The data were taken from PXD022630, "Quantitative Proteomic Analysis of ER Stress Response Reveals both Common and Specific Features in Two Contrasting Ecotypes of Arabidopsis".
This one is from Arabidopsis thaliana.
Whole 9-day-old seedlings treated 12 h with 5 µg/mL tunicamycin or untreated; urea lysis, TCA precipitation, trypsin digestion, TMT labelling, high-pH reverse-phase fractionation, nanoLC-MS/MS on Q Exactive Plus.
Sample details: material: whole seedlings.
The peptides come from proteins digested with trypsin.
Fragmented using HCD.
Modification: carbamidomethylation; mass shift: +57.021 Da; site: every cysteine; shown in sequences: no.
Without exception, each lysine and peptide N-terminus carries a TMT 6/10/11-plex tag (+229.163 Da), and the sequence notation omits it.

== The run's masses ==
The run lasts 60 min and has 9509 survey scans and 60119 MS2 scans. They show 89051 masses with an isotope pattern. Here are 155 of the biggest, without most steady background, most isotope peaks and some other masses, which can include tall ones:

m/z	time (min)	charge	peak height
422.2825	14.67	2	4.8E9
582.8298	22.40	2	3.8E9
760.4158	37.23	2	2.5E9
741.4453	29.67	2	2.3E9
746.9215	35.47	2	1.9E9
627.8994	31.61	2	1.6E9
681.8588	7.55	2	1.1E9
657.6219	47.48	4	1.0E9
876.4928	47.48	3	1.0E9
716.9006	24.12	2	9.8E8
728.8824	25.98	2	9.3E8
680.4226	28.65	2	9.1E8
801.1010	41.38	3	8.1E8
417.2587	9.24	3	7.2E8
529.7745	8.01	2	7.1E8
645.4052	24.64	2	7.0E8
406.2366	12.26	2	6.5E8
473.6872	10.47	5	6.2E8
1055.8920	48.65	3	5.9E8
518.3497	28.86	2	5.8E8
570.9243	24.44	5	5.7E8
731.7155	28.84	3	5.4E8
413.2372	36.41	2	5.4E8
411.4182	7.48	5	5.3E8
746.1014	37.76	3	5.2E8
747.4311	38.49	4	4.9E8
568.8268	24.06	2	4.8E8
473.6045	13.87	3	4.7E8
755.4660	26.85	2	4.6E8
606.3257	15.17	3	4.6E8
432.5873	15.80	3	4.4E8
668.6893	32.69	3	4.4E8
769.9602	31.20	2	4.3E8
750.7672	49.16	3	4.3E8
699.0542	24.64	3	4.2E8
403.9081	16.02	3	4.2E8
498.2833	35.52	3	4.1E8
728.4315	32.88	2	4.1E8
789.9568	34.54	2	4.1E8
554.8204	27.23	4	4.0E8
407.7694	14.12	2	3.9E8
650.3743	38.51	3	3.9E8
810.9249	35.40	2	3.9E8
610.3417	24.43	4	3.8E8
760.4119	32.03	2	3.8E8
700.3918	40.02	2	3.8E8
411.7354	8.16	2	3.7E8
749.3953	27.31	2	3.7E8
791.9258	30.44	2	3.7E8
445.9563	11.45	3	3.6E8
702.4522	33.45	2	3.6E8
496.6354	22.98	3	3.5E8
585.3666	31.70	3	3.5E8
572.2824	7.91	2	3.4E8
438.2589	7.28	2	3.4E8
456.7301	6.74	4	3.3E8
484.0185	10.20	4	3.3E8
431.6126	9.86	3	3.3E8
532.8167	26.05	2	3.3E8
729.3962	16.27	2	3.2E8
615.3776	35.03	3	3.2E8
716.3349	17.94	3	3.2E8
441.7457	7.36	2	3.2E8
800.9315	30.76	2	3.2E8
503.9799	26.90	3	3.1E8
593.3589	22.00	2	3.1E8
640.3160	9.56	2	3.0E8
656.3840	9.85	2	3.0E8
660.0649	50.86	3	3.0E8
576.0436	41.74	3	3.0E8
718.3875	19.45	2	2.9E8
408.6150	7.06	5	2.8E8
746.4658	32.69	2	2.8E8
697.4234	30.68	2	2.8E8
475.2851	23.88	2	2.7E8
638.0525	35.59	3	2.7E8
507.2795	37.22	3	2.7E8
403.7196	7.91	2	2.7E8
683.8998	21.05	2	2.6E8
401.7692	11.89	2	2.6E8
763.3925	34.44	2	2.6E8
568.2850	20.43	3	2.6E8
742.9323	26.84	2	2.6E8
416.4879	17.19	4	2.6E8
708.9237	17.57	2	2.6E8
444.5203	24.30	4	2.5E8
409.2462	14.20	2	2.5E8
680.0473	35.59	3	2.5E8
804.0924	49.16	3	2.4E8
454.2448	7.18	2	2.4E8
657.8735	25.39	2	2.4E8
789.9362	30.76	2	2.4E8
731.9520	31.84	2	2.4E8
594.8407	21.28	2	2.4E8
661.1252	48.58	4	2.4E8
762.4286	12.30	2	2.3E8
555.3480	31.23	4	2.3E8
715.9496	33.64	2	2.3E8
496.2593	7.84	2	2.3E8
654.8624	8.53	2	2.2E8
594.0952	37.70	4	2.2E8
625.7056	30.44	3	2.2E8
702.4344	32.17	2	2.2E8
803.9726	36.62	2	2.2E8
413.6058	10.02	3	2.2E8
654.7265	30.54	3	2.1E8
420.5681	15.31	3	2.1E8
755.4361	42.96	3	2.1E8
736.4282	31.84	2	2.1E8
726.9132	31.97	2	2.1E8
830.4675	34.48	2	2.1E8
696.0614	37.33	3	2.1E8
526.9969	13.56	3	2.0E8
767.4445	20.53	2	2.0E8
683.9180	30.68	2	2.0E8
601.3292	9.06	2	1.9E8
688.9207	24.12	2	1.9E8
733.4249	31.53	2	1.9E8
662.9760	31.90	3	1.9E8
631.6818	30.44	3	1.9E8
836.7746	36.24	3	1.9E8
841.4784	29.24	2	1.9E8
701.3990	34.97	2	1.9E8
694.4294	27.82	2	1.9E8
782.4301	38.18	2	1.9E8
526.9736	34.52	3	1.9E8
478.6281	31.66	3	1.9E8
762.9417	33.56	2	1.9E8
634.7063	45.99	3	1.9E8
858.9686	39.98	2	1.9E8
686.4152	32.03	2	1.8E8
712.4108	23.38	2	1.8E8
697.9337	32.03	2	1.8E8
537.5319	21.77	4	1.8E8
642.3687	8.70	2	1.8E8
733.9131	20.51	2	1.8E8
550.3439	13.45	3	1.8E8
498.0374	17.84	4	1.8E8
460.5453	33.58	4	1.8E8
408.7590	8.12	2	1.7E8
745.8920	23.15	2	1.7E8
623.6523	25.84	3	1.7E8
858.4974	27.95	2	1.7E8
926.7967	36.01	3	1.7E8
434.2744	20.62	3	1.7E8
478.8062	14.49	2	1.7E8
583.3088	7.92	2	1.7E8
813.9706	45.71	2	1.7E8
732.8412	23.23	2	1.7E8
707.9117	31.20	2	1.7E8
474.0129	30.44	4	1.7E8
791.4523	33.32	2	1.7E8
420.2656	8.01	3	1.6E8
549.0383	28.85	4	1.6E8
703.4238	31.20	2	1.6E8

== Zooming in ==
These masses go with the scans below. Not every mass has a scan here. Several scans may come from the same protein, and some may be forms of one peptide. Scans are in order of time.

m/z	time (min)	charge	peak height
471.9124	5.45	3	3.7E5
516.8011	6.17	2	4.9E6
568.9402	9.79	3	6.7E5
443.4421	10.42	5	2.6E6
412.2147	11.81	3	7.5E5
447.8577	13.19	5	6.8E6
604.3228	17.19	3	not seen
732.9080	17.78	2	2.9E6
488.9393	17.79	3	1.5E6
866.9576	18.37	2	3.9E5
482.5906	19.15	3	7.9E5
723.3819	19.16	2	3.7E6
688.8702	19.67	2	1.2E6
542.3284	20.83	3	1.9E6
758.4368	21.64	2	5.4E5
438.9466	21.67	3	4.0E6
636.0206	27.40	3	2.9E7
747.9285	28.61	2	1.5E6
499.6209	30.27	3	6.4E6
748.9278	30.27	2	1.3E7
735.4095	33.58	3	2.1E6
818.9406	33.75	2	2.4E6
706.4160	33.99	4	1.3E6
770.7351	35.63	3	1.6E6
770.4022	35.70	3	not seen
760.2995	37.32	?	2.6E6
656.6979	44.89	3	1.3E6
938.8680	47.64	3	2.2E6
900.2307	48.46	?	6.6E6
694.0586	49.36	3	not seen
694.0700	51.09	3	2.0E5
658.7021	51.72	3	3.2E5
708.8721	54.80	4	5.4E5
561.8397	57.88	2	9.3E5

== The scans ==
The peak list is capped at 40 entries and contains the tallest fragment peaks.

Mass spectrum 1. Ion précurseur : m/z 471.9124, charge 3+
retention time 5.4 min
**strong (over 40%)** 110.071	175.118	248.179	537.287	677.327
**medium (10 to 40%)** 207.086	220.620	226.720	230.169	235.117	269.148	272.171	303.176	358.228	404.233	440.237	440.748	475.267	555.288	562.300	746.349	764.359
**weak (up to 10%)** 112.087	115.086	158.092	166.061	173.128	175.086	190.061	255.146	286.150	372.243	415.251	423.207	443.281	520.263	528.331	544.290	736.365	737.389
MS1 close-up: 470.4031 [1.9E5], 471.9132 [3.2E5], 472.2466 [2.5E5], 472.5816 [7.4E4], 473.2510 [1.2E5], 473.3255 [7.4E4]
Candidate: SSASDSLPHQR [0.99]
Protein: Protein TONNEAU 1b (TON1B, Q9FQ24)
Annotated peaks:
175.12 → y1
303.18 → y2
440.24 → y3
220.62 → y3 2+
537.29 → y4
269.15 → y4 2+
404.23 → b2
475.27 → b3
562.30 → b4
677.33 → b5
764.36 → b6
158.09 → y1-NH3
286.15 → y2-NH3
423.21 → y3-NH3
520.26 → y4-NH3
544.29 → b4-H2O
746.35 → b6-H2O
736.37 → a6
235.12 → int(PH)
110.07 → imm. H
112.09 → imm. R-NH3
230.17 → tag ion

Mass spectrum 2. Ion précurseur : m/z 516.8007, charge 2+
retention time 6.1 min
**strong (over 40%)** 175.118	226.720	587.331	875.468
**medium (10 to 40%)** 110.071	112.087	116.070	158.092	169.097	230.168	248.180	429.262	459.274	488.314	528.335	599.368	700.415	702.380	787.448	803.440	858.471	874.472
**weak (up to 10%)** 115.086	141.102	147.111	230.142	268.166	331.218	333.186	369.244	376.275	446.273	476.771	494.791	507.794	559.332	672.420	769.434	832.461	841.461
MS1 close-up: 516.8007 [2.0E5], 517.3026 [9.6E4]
Candidate: TQQISAR [0.99]
Protein: 26S proteasome non-ATPase regulatory subunit 7 homolog A (RPN8A, O24412) (or a close relative)
Annotated peaks:
175.12 → y1
333.19 → y3
446.27 → y4
702.38 → y6
331.22 → b1
459.27 → b2
587.33 → b3
700.42 → b4
787.45 → b5
158.09 → y1-NH3
769.43 → b5-H2O
841.46 → b6-NH3
559.33 → a3
672.42 → a4
507.79 → p-H2O 2+
112.09 → imm. R-NH3
230.17 → tag ion

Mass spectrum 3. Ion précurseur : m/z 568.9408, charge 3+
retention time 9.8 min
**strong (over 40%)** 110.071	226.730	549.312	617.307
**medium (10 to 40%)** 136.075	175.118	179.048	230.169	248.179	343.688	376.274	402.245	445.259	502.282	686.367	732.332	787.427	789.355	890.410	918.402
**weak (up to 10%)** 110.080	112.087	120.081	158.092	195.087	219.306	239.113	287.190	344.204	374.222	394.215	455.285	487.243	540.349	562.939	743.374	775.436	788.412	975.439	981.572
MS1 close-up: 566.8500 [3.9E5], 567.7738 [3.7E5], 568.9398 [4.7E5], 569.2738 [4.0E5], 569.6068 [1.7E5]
Candidate: GSAGDDGETHFNLR [0.99]
Protein: SufE-like protein 1, chloroplastic/mitochondrial (SUFE1, Q84W65)
Annotated peaks:
175.12 → y1
402.25 → y3
549.31 → y4
686.37 → y5
343.69 → y5 2+
787.43 → y6
394.22 → y6 2+
487.24 → y8 2+
287.19 → b1
374.22 → b2
445.26 → b3
502.28 → b4
617.31 → b5
732.33 → b6
789.36 → b7
918.40 → b8
158.09 → y1-NH3
890.41 → a8
562.94 → p-H2O 3+
239.11 → int(TH)
110.07 → imm. H
112.09 → imm. R-NH3
120.08 → imm. F
230.17 → tag ion

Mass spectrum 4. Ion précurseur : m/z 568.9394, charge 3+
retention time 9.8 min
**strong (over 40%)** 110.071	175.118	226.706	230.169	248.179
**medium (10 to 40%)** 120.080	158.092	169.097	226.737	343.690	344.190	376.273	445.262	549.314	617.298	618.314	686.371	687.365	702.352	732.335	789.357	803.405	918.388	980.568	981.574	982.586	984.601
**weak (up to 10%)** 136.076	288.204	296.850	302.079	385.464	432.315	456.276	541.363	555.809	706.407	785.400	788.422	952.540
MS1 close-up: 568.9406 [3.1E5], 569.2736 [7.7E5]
The same precursor as scan 3 and at about the same time. Shared peaks include that scan's b3, b6, b7, b8, y1, y4, y5 and y5 2+.
Candidate: GSAGDDGETHFNLR [0.99]
Protein: SufE-like protein 1, chloroplastic/mitochondrial (SUFE1, Q84W65)
Annotated peaks:
175.12 → y1
288.20 → y2
549.31 → y4
686.37 → y5
343.69 → y5 2+
445.26 → b3
732.34 → b6
789.36 → b7
918.39 → b8
158.09 → y1-NH3
110.07 → imm. H
120.08 → imm. F
230.17 → tag ion

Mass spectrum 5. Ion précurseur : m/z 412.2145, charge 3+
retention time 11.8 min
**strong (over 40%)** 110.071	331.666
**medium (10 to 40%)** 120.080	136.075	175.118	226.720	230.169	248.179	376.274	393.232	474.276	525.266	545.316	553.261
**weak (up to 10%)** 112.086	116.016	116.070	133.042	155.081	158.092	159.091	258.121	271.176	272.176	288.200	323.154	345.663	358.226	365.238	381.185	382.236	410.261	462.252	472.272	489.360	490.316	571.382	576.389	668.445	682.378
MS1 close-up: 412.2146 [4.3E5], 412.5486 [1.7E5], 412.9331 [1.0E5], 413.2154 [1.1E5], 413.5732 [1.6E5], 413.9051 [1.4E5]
Candidate: YCHAWLR [0.99]
Protein: Uncharacterized protein At5g60170 (At5g60170, Q0WQI8)
Annotated peaks:
175.12 → y1
288.20 → y2
474.28 → y3
545.32 → y4
682.38 → y5
393.23 → b1
553.26 → b2
345.66 → b3 2+
381.19 → b4 2+
158.09 → y1-NH3
271.18 → y2-NH3
365.24 → a1
525.27 → a2
258.12 → int(AW)
110.07 → imm. H
112.09 → imm. R-NH3
133.04 → imm. C(cam)
136.08 → imm. Y
159.09 → imm. W
230.17 → tag ion

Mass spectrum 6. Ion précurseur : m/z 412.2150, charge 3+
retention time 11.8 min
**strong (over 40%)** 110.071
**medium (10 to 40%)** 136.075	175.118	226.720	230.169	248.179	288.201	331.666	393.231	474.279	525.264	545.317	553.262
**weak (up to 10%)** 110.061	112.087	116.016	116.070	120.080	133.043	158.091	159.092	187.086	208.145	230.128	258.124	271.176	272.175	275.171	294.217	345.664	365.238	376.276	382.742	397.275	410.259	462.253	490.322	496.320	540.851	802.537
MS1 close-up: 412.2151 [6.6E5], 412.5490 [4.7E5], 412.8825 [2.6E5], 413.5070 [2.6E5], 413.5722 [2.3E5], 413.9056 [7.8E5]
The same precursor as scan 5 and at about the same time. Recurring here: scan 5's b1, b2, b3 2+, y1, y2, y3 and y4.
Candidate: YCHAWLR [0.99]
Protein: Uncharacterized protein At5g60170 (At5g60170, Q0WQI8)
Annotated peaks:
175.12 → y1
288.20 → y2
474.28 → y3
545.32 → y4
393.23 → b1
553.26 → b2
345.66 → b3 2+
158.09 → y1-NH3
271.18 → y2-NH3
365.24 → a1
525.26 → a2
230.13 → int(AW-CO)
258.12 → int(AW)
110.07 → imm. H
112.09 → imm. R-NH3
133.04 → imm. C(cam)
136.08 → imm. Y
159.09 → imm. W
230.17 → tag ion

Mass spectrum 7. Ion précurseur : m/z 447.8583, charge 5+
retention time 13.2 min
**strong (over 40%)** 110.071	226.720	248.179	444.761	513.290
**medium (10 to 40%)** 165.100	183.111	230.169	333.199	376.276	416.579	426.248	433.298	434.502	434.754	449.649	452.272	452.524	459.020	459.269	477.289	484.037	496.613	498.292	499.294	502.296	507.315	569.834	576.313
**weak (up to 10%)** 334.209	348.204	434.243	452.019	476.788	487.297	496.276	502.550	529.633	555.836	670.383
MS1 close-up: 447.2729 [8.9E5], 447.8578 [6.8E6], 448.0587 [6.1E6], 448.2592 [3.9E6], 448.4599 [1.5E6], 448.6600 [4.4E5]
Candidate: unknown

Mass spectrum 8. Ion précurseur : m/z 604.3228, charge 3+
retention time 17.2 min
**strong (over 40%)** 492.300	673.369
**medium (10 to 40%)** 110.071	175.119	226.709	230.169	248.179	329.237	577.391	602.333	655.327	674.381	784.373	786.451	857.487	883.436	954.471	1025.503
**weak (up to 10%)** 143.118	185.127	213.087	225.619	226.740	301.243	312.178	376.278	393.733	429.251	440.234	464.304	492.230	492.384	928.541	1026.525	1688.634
Candidate: EATAALAAVESQQHR [0.99]
Protein: SH3 domain-containing protein 3 (SH3P3, Q8L7W0)
Annotated peaks:
175.12 → y1
312.18 → y2
440.23 → y3
655.33 → y5
784.37 → y6
883.44 → y7
954.47 → y8
1025.50 → y9
602.33 → b4
673.37 → b5
786.45 → b6
857.49 → b7
928.54 → b8
185.13 → int(AL)
110.07 → imm. H
230.17 → tag ion
674.38 → b5 isotope

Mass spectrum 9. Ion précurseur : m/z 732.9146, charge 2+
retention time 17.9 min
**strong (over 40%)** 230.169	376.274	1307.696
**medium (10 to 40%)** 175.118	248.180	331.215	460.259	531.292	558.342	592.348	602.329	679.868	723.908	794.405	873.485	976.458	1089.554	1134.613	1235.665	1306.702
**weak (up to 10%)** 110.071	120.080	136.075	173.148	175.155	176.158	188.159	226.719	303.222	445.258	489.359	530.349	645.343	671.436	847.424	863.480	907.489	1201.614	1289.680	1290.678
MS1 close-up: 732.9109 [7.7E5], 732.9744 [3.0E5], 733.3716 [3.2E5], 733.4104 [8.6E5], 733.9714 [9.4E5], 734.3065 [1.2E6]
Candidate: TGGLLSDSEK [0.99]
Protein: Transcription initiation factor TFIID subunit 5 (TAF5, Q6S7B0)
Annotated peaks:
376.27 → y1
592.35 → y3
794.41 → y5
907.49 → y6
1134.61 → y9
331.22 → b1
445.26 → b3
558.34 → b4
873.49 → b7
1089.55 → b9
303.22 → a1
530.35 → a4
723.91 → p-H2O 2+
230.17 → tag ion

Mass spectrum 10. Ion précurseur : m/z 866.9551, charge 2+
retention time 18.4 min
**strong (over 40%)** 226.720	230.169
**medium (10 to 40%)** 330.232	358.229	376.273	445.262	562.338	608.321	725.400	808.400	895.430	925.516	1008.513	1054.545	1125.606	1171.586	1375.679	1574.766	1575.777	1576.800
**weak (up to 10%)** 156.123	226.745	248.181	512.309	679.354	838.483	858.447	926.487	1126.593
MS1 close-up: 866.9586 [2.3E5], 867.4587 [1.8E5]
Candidate: QSYAESIYGEK [0.99]
Protein: GDSL esterase/lipase At5g62930 (At5g62930, Q9FM04)
Annotated peaks:
376.27 → y1
562.34 → y3
725.40 → y4
838.48 → y5
925.52 → y6
1054.55 → y7
1125.61 → y8
1375.68 → y10
358.23 → b1
445.26 → b2
608.32 → b3
679.35 → b4
808.40 → b5
895.43 → b6
1008.51 → b7
1171.59 → b8
330.23 → a1
858.45 → p-NH3 2+
230.17 → tag ion
1126.59 → y8 isotope

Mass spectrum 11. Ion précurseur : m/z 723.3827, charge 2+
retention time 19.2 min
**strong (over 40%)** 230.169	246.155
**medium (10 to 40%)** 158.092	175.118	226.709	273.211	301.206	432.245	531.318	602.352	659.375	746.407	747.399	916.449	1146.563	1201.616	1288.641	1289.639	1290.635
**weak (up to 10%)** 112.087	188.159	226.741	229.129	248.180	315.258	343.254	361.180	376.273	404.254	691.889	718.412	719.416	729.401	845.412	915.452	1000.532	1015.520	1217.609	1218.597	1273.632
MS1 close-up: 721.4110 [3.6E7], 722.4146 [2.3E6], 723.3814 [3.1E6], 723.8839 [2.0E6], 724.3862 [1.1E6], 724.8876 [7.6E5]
Candidate: AMVAGSPLEDAR [0.99]
Protein: SH3 domain-containing protein 3 (SH3P3, Q8L7W0)
Annotated peaks:
175.12 → y1
246.16 → y2
361.18 → y3
915.45 → y9
301.21 → b1
432.25 → b2
531.32 → b3
602.35 → b4
659.38 → b5
746.41 → b6
158.09 → y1-NH3
229.13 → y2-NH3
273.21 → a1
404.25 → a2
718.41 → a6
112.09 → imm. R-NH3
230.17 → tag ion

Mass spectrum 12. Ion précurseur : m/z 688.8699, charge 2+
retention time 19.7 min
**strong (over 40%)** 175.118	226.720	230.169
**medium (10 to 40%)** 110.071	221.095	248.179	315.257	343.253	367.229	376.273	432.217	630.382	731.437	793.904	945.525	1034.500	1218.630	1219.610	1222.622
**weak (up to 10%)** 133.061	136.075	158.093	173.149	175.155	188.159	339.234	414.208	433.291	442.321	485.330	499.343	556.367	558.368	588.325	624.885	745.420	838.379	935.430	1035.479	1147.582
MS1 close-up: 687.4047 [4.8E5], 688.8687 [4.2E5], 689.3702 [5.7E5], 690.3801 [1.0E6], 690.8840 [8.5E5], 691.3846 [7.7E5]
Candidate: IVGMTVDQER [0.99]
Protein: a variant or close relative of Uncharacterized protein At5g60170 (At5g60170, Q0WQI8)
Annotated peaks:
175.12 → y1
432.22 → y3
935.43 → y8
1034.50 → y9
343.25 → b1
442.32 → b2
499.34 → b3
630.38 → b4
731.44 → b5
945.53 → b7
158.09 → y1-NH3
414.21 → y3-H2O
315.26 → a1
230.17 → tag ion

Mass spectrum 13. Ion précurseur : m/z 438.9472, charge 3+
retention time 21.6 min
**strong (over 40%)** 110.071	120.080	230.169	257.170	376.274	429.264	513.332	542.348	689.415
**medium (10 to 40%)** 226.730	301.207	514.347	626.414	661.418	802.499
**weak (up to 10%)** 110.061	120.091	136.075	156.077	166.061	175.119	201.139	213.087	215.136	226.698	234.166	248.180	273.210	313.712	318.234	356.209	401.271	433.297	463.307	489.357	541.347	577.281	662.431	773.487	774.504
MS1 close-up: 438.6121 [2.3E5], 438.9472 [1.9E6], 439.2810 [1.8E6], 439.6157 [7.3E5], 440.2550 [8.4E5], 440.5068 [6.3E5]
Candidate: AQLFLHK [0.90]
Protein: Small RNA degrading nuclease 3 (SDN3, Q8RXK2)
Annotated peaks:
376.27 → y1
513.33 → y2
257.17 → y2 2+
626.41 → y3
313.71 → y3 2+
773.49 → y4
301.21 → b1
429.26 → b2
542.35 → b3
689.42 → b4
802.50 → b5
273.21 → a1
401.27 → a2
661.42 → a4
774.50 → a5
110.07 → imm. H
120.08 → imm. F
230.17 → tag ion
662.43 → a4 isotope

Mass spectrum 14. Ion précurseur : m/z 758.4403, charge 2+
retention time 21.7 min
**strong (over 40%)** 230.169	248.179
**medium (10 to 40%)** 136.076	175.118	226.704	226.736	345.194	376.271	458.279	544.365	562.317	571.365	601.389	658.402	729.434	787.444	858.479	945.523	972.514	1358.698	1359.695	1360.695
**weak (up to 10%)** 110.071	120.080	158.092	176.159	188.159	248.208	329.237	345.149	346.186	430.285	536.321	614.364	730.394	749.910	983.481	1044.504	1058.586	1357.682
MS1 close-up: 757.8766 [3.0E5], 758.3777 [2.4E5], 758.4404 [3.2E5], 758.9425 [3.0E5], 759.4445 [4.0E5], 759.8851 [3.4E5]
Candidate: DLLSAENPAK [0.99]
Protein: 1-aminocyclopropane-1-carboxylate oxidase homolog 4 (At1g03400, Q94A78)
Annotated peaks:
376.27 → y1
544.37 → y3
787.44 → y5
945.52 → y7
1058.59 → y8
345.19 → b1
458.28 → b2
571.37 → b3
658.40 → b4
729.43 → b5
858.48 → b6
972.51 → b7
430.29 → a2
749.91 → p-NH3 2+
230.17 → tag ion

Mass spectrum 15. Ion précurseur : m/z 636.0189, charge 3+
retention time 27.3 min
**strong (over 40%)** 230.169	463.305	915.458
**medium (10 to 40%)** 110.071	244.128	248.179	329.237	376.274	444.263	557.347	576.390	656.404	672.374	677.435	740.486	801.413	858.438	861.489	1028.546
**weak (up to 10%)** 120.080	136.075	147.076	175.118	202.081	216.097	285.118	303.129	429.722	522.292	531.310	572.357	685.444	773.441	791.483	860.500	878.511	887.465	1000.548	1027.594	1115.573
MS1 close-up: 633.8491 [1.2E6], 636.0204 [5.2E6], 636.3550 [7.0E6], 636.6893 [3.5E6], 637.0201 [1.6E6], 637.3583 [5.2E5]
Candidate: VDIDEGGISNTISK [0.99]
Protein: Thioredoxin O1, mitochondrial (At2g35010, O64764)
Annotated peaks:
376.27 → y1
463.31 → y2
576.39 → y3
677.44 → y4
791.48 → y5
878.51 → y6
329.24 → b1
444.26 → b2
557.35 → b3
672.37 → b4
801.41 → b5
858.44 → b6
915.46 → b7
1028.55 → b8
1115.57 → b9
860.50 → y6-H2O
861.49 → y6-NH3
887.47 → a7
1000.55 → a8
202.08 → int(SN)
216.10 → int(NT)
285.12 → int(SNT-H2O)
303.13 → int(SNT)
230.17 → tag ion

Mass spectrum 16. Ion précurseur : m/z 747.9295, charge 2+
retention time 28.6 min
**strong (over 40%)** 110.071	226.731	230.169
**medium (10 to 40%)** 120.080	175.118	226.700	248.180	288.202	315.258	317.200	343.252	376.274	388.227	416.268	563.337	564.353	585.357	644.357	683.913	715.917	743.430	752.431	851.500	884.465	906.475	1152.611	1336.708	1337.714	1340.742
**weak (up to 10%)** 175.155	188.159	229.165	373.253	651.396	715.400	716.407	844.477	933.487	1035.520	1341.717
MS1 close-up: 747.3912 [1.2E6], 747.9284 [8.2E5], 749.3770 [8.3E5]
Candidate: LWDVTSSTK [0.99]
Protein: Transcription initiation factor TFIID subunit 5 (TAF5, Q6S7B0)
Annotated peaks:
376.27 → y1
564.35 → y3
651.40 → y4
752.43 → y5
851.50 → y6
1152.61 → y8
343.25 → b1
644.36 → b3
743.43 → b4
844.48 → b5
315.26 → a1
230.17 → tag ion

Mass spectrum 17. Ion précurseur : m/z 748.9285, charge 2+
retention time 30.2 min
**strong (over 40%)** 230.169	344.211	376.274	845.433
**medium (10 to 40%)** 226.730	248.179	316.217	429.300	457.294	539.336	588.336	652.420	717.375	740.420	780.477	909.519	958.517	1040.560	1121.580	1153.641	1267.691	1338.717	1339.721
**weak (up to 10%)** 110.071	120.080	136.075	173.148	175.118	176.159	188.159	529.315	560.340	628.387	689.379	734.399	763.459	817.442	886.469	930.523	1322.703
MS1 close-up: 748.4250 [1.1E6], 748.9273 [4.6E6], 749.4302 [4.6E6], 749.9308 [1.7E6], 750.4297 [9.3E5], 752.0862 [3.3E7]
Candidate: NLMEQLYK [0.99]
Protein: Thioredoxin O1, mitochondrial (At2g35010, O64764)
Annotated peaks:
376.27 → y1
539.34 → y2
652.42 → y3
780.48 → y4
909.52 → y5
1040.56 → y6
1153.64 → y7
344.21 → b1
457.29 → b2
588.34 → b3
717.38 → b4
845.43 → b5
958.52 → b6
1121.58 → b7
316.22 → a1
429.30 → a2
560.34 → a3
689.38 → a4
817.44 → a5
930.52 → a6
740.42 → p-NH3 2+
136.08 → imm. Y
230.17 → tag ion

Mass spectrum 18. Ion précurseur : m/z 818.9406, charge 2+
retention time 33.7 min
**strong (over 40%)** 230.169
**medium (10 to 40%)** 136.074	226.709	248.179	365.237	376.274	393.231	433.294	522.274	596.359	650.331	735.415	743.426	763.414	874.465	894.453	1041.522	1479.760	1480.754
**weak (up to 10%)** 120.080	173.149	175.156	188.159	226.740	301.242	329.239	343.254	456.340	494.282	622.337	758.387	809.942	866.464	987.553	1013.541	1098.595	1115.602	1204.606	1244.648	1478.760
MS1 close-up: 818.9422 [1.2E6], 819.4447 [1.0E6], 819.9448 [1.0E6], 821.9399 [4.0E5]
Candidate: YEQLMFYGK [0.99]
Protein: SufE-like protein 1, chloroplastic/mitochondrial (SUFE1, Q84W65)
Annotated peaks:
376.27 → y1
433.29 → y2
596.36 → y3
743.43 → y4
874.47 → y5
987.55 → y6
494.28 → y6 2+
1115.60 → y7
1244.65 → y8
393.23 → b1
522.27 → b2
650.33 → b3
763.41 → b4
894.45 → b5
1041.52 → b6
365.24 → a1
622.34 → a3
735.42 → a4
866.46 → a5
1013.54 → a6
809.94 → p-H2O 2+
120.08 → imm. F
136.07 → imm. Y
230.17 → tag ion

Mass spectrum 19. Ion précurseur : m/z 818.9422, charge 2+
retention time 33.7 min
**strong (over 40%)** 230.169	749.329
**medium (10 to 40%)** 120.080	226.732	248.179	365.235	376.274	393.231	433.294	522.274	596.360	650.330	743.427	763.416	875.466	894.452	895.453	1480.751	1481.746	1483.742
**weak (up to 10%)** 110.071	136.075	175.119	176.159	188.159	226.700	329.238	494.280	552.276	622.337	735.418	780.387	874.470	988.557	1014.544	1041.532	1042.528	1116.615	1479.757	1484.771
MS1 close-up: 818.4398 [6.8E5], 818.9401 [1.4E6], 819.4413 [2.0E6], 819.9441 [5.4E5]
Same precursor as scan 18 and at about the same time. The peaks in common include that scan's b5, b6, y1, y2, y3, y4, y5 and y6 2+.
Candidate: YEQLMFYGK [0.99]
Protein: SufE-like protein 1, chloroplastic/mitochondrial (SUFE1, Q84W65)
Annotated peaks:
376.27 → y1
433.29 → y2
596.36 → y3
743.43 → y4
874.47 → y5
494.28 → y6 2+
393.23 → b1
522.27 → b2
650.33 → b3
763.42 → b4
894.45 → b5
1041.53 → b6
365.24 → a1
622.34 → a3
735.42 → a4
120.08 → imm. F
136.08 → imm. Y
230.17 → tag ion
895.45 → b5 isotope
1042.53 → b6 isotope

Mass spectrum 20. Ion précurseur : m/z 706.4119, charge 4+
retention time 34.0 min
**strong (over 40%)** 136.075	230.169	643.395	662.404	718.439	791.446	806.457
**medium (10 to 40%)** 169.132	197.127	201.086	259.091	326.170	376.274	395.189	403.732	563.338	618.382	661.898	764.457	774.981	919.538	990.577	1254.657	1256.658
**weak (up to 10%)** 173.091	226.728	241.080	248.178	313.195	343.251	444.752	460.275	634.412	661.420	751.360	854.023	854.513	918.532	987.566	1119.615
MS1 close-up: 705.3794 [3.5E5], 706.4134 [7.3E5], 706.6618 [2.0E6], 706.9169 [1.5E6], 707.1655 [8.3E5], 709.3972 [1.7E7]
Candidate: LYGVEPVESAILSGGKPGPHK [0.99]
Protein: Cysteine synthase 1 (OASA1, P47998)
Annotated peaks:
376.27 → y1
764.46 → y5
618.38 → y8 2+
661.90 → y9 2+
718.44 → y10 2+
774.98 → y11 2+
854.02 → y13 2+
918.53 → y14 2+
343.25 → b1
563.34 → b3
662.40 → b4
791.45 → b5
987.57 → b7
1256.66 → b10-H2O
634.41 → a4
169.13 → int(PV-CO)
197.13 → int(PV)
326.17 → int(VEP)
136.08 → imm. Y
230.17 → tag ion
854.51 → y13 2+ isotope

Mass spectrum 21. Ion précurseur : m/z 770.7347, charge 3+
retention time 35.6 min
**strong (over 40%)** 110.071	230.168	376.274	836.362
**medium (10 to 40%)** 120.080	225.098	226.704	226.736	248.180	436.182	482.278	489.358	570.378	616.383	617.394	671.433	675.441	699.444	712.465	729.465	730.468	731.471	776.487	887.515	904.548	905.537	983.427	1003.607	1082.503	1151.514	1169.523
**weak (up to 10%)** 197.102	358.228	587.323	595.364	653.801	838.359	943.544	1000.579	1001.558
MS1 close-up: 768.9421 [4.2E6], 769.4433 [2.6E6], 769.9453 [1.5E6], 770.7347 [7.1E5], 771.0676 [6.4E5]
Candidate: TTCEDFVSHVQTWLK via the M+1 peak [0.99]
Protein: Nicotinate phosphoribosyltransferase 2 (NAPRT2, Q84WV8)
Annotated peaks:
376.27 → y1
489.36 → y2
675.44 → y3
776.49 → y4
904.55 → y5
1003.61 → y6
836.36 → b5
983.43 → b6
1082.50 → b7
1169.52 → b8
653.80 → b9 2+
887.52 → y5-NH3
1151.51 → b8-H2O
197.10 → int(SH-CO)
225.10 → int(SH)
110.07 → imm. H
120.08 → imm. F
230.17 → tag ion
905.54 → y5 isotope

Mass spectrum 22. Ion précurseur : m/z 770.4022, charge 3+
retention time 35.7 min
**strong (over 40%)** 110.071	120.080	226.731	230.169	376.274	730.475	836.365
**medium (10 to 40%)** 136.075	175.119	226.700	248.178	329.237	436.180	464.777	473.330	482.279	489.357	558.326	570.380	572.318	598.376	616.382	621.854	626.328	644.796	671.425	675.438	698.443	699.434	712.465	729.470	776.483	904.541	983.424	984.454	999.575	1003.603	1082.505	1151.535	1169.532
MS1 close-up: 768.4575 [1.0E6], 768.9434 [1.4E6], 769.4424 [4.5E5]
Candidate: TTCEDFVSHVQTWLK [0.99]
Protein: Nicotinate phosphoribosyltransferase 2 (NAPRT2, Q84WV8)
Annotated peaks:
376.27 → y1
489.36 → y2
675.44 → y3
776.48 → y4
904.54 → y5
1003.60 → y6
836.37 → b5
983.42 → b6
1082.51 → b7
1169.53 → b8
1151.54 → b8-H2O
644.80 → b9-H2O 2+
110.07 → imm. H
120.08 → imm. F
230.17 → tag ion

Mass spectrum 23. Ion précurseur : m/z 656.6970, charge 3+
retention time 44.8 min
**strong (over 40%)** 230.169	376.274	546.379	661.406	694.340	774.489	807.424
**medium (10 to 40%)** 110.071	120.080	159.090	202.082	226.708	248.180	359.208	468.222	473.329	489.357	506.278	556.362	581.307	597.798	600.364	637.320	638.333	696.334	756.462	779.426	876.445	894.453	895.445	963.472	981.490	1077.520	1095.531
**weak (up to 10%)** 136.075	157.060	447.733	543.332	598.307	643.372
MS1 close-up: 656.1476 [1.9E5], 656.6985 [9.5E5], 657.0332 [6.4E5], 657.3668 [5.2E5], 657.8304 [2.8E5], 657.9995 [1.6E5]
Candidate: EFMGLSSNVLDGLK [0.99]
Protein: Membrane metalloprotease ARASP, chloroplastic (ARASP, O80885)
Annotated peaks:
376.27 → y1
489.36 → y2
546.38 → y3
661.41 → y4
774.49 → y5
359.21 → b1
506.28 → b2
637.32 → b3
694.34 → b4
807.42 → b5
894.45 → b6
981.49 → b7
1095.53 → b8
876.45 → b6-H2O
963.47 → b7-H2O
1077.52 → b8-H2O
779.43 → a5
202.08 → int(SN)
120.08 → imm. F
230.17 → tag ion
638.33 → b3 isotope
895.45 → b6 isotope

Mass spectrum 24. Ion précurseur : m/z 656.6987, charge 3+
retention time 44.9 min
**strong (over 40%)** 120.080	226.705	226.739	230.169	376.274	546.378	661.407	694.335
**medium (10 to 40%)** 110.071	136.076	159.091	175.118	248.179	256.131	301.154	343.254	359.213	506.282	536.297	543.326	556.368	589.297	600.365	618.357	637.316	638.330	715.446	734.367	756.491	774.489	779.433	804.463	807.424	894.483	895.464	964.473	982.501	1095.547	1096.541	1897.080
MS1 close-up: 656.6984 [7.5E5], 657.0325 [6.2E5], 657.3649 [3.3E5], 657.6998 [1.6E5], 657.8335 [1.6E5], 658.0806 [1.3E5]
The same precursor as scan 23 and at about the same time. The peaks in common include scan 23's b3, b4, b5, b8, y1, y3, y4 and y5.
Candidate: EFMGLSSNVLDGLK [0.99]
Protein: Membrane metalloprotease ARASP, chloroplastic (ARASP, O80885)
Annotated peaks:
376.27 → y1
546.38 → y3
661.41 → y4
774.49 → y5
359.21 → b1
506.28 → b2
637.32 → b3
694.34 → b4
807.42 → b5
1095.55 → b8
756.49 → y5-H2O
779.43 → a5
301.15 → int(SNV)
120.08 → imm. F
230.17 → tag ion
638.33 → b3 isotope

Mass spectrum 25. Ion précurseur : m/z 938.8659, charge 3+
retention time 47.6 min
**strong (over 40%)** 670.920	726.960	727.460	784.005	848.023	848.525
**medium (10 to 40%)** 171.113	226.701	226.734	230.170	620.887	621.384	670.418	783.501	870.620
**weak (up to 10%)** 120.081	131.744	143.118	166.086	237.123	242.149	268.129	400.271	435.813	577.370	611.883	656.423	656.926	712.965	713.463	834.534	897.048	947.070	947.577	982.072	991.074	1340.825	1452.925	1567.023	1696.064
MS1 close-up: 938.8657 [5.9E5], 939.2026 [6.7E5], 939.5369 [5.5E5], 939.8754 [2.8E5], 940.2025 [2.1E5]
Candidate: GLIKPGESVLIEPTSGNTGVGLAF [0.90]
Protein: Cysteine synthase 1 (OASA1, P47998) (or a close relative)
Annotated peaks:
166.09 → y1
237.12 → y2
400.27 → b2
870.62 → b4
435.81 → b4 2+
577.37 → b7 2+
620.89 → b8 2+
670.42 → b9 2+
1452.93 → b10
726.96 → b10 2+
783.50 → b11 2+
848.02 → b12 2+
947.07 → b14 2+
611.88 → b8-H2O 2+
982.07 → b15-NH3 2+
242.15 → int(GLA)
120.08 → imm. F
230.17 → tag ion
621.38 → b8 2+ isotope
670.92 → b9 2+ isotope
727.46 → b10 2+ isotope
784.01 → b11 2+ isotope
947.58 → b14 2+ isotope

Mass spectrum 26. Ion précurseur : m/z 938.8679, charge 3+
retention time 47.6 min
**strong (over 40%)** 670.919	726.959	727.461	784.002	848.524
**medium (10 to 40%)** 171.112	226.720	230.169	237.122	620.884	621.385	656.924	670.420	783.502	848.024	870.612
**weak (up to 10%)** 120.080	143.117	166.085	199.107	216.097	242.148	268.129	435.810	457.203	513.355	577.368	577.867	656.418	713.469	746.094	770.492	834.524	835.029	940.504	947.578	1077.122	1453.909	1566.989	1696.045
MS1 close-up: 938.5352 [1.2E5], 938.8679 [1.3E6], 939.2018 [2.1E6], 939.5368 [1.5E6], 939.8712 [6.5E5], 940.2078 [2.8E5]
Same precursor as scan 25 and at about the same time. The peaks in common include scan 25's b7 2+, b8 2+, b9 2+, b10 2+, b11 2+, b12 2+, y1 and y2.
Candidate: GLIKPGESVLIEPTSGNTGVGLAF [0.90]
Protein: Cysteine synthase 1 (OASA1, P47998) (or a close relative)
Annotated peaks:
166.09 → y1
237.12 → y2
513.36 → b3
870.61 → b4
435.81 → b4 2+
577.37 → b7 2+
620.88 → b8 2+
670.42 → b9 2+
726.96 → b10 2+
783.50 → b11 2+
848.02 → b12 2+
242.15 → int(GLA)
457.20 → int(PTSGN)
120.08 → imm. F
230.17 → tag ion
577.87 → b7 2+ isotope
621.39 → b8 2+ isotope

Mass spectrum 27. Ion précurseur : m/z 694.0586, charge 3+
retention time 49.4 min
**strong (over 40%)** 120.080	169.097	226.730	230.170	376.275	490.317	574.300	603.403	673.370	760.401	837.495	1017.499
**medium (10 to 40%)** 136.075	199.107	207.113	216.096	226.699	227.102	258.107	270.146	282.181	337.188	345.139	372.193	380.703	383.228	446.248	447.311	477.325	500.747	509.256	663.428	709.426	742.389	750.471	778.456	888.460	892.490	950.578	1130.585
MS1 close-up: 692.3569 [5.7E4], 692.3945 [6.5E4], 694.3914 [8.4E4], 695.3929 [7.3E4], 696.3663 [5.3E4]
Candidate: SEQVSQEILSFLNK [0.99]
Protein: soluble epoxide hydrolase (AT9943_LOCUS13297, A0A7G2ERS0)
Annotated peaks:
376.28 → y1
490.32 → y2
603.40 → y3
750.47 → y4
837.50 → y5
950.58 → y6
446.25 → b2
574.30 → b3
673.37 → b4
760.40 → b5
888.46 → b6
1017.50 → b7
1130.59 → b8
742.39 → b5-H2O
216.10 → int(SQ)
258.11 → int(EQ)
345.14 → int(SQE)
120.08 → imm. F
230.17 → tag ion

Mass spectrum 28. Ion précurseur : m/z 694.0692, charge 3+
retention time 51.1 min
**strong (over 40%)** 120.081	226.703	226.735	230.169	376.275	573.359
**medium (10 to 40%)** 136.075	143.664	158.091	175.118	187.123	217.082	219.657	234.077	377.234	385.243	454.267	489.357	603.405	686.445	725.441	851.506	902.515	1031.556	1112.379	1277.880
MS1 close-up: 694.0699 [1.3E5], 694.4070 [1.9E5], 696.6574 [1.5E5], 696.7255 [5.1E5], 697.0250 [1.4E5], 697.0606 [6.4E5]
Candidate: FPVITDEVVTFNIK [0.99]
Protein: Outer envelope pore protein 21A, chloroplastic (OEP21A, Q6ID99)
Annotated peaks:
376.28 → y1
489.36 → y2
603.41 → y3
851.51 → y5
377.23 → b1
573.36 → b3
686.45 → b4
902.52 → b6
1031.56 → b7
217.08 → int(TD)
120.08 → imm. F
230.17 → tag ion

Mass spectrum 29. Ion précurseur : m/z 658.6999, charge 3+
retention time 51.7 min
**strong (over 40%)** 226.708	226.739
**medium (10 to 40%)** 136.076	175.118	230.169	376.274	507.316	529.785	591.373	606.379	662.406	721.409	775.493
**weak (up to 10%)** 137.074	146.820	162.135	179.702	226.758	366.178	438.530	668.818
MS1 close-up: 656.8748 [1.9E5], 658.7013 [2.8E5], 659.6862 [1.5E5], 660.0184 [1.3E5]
Candidate: TFLALVDTYDVMK [0.95]
Protein: Nicotinate phosphoribosyltransferase 2 (NAPRT2, Q84WV8)
Annotated peaks:
376.27 → y1
507.32 → y2
606.38 → y3
721.41 → y4
591.37 → b3
662.41 → b4
775.49 → b5
136.08 → imm. Y
230.17 → tag ion

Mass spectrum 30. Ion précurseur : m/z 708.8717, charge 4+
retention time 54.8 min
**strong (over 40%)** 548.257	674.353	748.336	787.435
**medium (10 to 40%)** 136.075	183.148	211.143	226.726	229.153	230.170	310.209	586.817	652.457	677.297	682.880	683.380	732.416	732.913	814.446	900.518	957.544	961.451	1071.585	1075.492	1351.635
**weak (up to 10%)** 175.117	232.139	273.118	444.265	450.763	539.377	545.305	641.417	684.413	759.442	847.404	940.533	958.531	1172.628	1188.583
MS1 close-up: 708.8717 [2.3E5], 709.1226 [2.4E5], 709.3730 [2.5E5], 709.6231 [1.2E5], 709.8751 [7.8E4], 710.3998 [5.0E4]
Candidate: DVTELIGNTPLVYLNNVAEGCVGR [0.99]
Protein: Cysteine synthase 1 (OASA1, P47998)
Annotated peaks:
175.12 → y1
232.14 → y2
548.26 → y5
677.30 → y6
748.34 → y7
847.40 → y8
961.45 → y9
1075.49 → y10
1188.58 → y11
1351.64 → y12
444.27 → b2
545.31 → b3
674.35 → b4
787.44 → b5
900.52 → b6
957.54 → b7
1071.59 → b8
1172.63 → b9
759.44 → a5
183.15 → int(PL-CO)
211.14 → int(PL)
273.12 → int(GNT)
310.21 → int(PLV)
136.08 → imm. Y
230.17 → tag ion
958.53 → b7 isotope

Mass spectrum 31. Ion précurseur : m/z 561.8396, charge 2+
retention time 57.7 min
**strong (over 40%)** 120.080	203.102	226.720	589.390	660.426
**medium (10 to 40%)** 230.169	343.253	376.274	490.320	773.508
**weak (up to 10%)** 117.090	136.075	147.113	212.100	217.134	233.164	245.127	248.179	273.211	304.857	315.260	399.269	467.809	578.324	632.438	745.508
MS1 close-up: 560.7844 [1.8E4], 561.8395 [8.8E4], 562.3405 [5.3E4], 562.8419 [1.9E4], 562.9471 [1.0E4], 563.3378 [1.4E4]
Candidate: LFVAIFPS [0.99]
Protein: Cysteine synthase 1 (OASA1, P47998)
Annotated peaks:
203.10 → y2
343.25 → b1
490.32 → b2
589.39 → b3
660.43 → b4
773.51 → b5
315.26 → a1
632.44 → a4
745.51 → a5
217.13 → int(FP-CO)
245.13 → int(FP)
120.08 → imm. F
230.17 → tag ion

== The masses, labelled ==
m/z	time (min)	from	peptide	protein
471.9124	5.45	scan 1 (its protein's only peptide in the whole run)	SSASDSLPHQR	TON1B (rests on one peptide)
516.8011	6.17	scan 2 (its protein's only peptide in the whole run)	TQQISAR	RPN8A (or a close relative) (rests on one peptide)
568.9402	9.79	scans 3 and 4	GSAGDDGETHFNLR	SUFE1
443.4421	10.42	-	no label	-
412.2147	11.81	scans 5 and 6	YCHAWLR	Uncharacterized protein At5g60170 (Q0WQI8)
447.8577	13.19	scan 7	no label	-
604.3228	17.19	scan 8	EATAALAAVESQQHR	SH3P3
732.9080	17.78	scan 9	TGGLLSDSEK	TAF5
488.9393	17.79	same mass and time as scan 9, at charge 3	TGGLLSDSEK	TAF5
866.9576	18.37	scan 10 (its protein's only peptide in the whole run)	QSYAESIYGEK	At5g62930 (rests on one peptide)
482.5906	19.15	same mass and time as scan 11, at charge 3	AMVAGSPLEDAR	SH3P3
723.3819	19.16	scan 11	AMVAGSPLEDAR	SH3P3
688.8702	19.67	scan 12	IVGMTVDQER	a variant or close relative of Uncharacterized protein At5g60170 (Q0WQI8)
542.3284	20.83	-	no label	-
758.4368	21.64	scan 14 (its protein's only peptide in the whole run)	DLLSAENPAK	At1g03400 (rests on one peptide)
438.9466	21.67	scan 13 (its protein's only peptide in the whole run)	AQLFLHK	SDN3 (rests on one peptide)
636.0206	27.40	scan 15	VDIDEGGISNTISK	At2g35010
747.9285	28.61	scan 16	LWDVTSSTK	TAF5
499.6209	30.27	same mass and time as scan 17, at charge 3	NLMEQLYK	At2g35010
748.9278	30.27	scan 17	NLMEQLYK	At2g35010
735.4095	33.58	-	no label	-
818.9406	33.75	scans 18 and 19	YEQLMFYGK	SUFE1
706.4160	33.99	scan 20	LYGVEPVESAILSGGKPGPHK	OASA1
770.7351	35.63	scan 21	TTCEDFVSHVQTWLK via the M+1 peak	NAPRT2
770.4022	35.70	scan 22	TTCEDFVSHVQTWLK	NAPRT2
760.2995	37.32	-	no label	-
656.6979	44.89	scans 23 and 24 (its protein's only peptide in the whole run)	EFMGLSSNVLDGLK	ARASP (rests on one peptide)
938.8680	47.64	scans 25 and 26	GLIKPGESVLIEPTSGNTGVGLAF	OASA1 (or a close relative)
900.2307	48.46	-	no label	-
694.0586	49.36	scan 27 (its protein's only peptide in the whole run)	SEQVSQEILSFLNK	soluble epoxide hydrolase (A0A7G2ERS0) (rests on one peptide)
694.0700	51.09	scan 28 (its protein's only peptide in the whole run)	FPVITDEVVTFNIK	OEP21A (rests on one peptide)
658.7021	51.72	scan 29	TFLALVDTYDVMK	NAPRT2
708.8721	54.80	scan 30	DVTELIGNTPLVYLNNVAEGCVGR	OASA1
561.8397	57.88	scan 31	LFVAIFPS	OASA1

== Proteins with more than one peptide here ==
- Scans 3, 4, 18 and 19: 2 peptides of SufE-like protein 1, chloroplastic/mitochondrial (SUFE1, Q84W65). These scans cover residues 104-112 and 315-328 of its 371 residues.
- Scans 5, 6 and 12: 2 peptides of Uncharacterized protein At5g60170 (At5g60170, Q0WQI8) or of its close relatives.
- Scans 8 and 11: 2 peptides of SH3 domain-containing protein 3 (SH3P3, Q8L7W0). These scans cover residues 143-154 and 213-227 of its 351 residues.
- Scans 9 and 16: 2 peptides of Transcription initiation factor TFIID subunit 5 (TAF5, Q6S7B0). These scans cover residues 243-252 and 612-620 of its 669 residues.
- Scans 15 and 17: 2 peptides of Thioredoxin O1, mitochondrial (At2g35010, O64764). These scans cover residues 143-156 and 187-194 of its 194 residues.
- Scans 20, 25, 26, 30 and 31: 4 peptides of Cysteine synthase 1 (OASA1, P47998). These scans cover residues 8-31, 61-84, 202-222 and 290-297 of its 322 residues. 1 of the peptides could also come from a close relative.
- Scans 21, 22 and 29: 2 peptides of Nicotinate phosphoribosyltransferase 2 (NAPRT2, Q84WV8). These scans cover residues 246-260 and 293-305 of its 557 residues.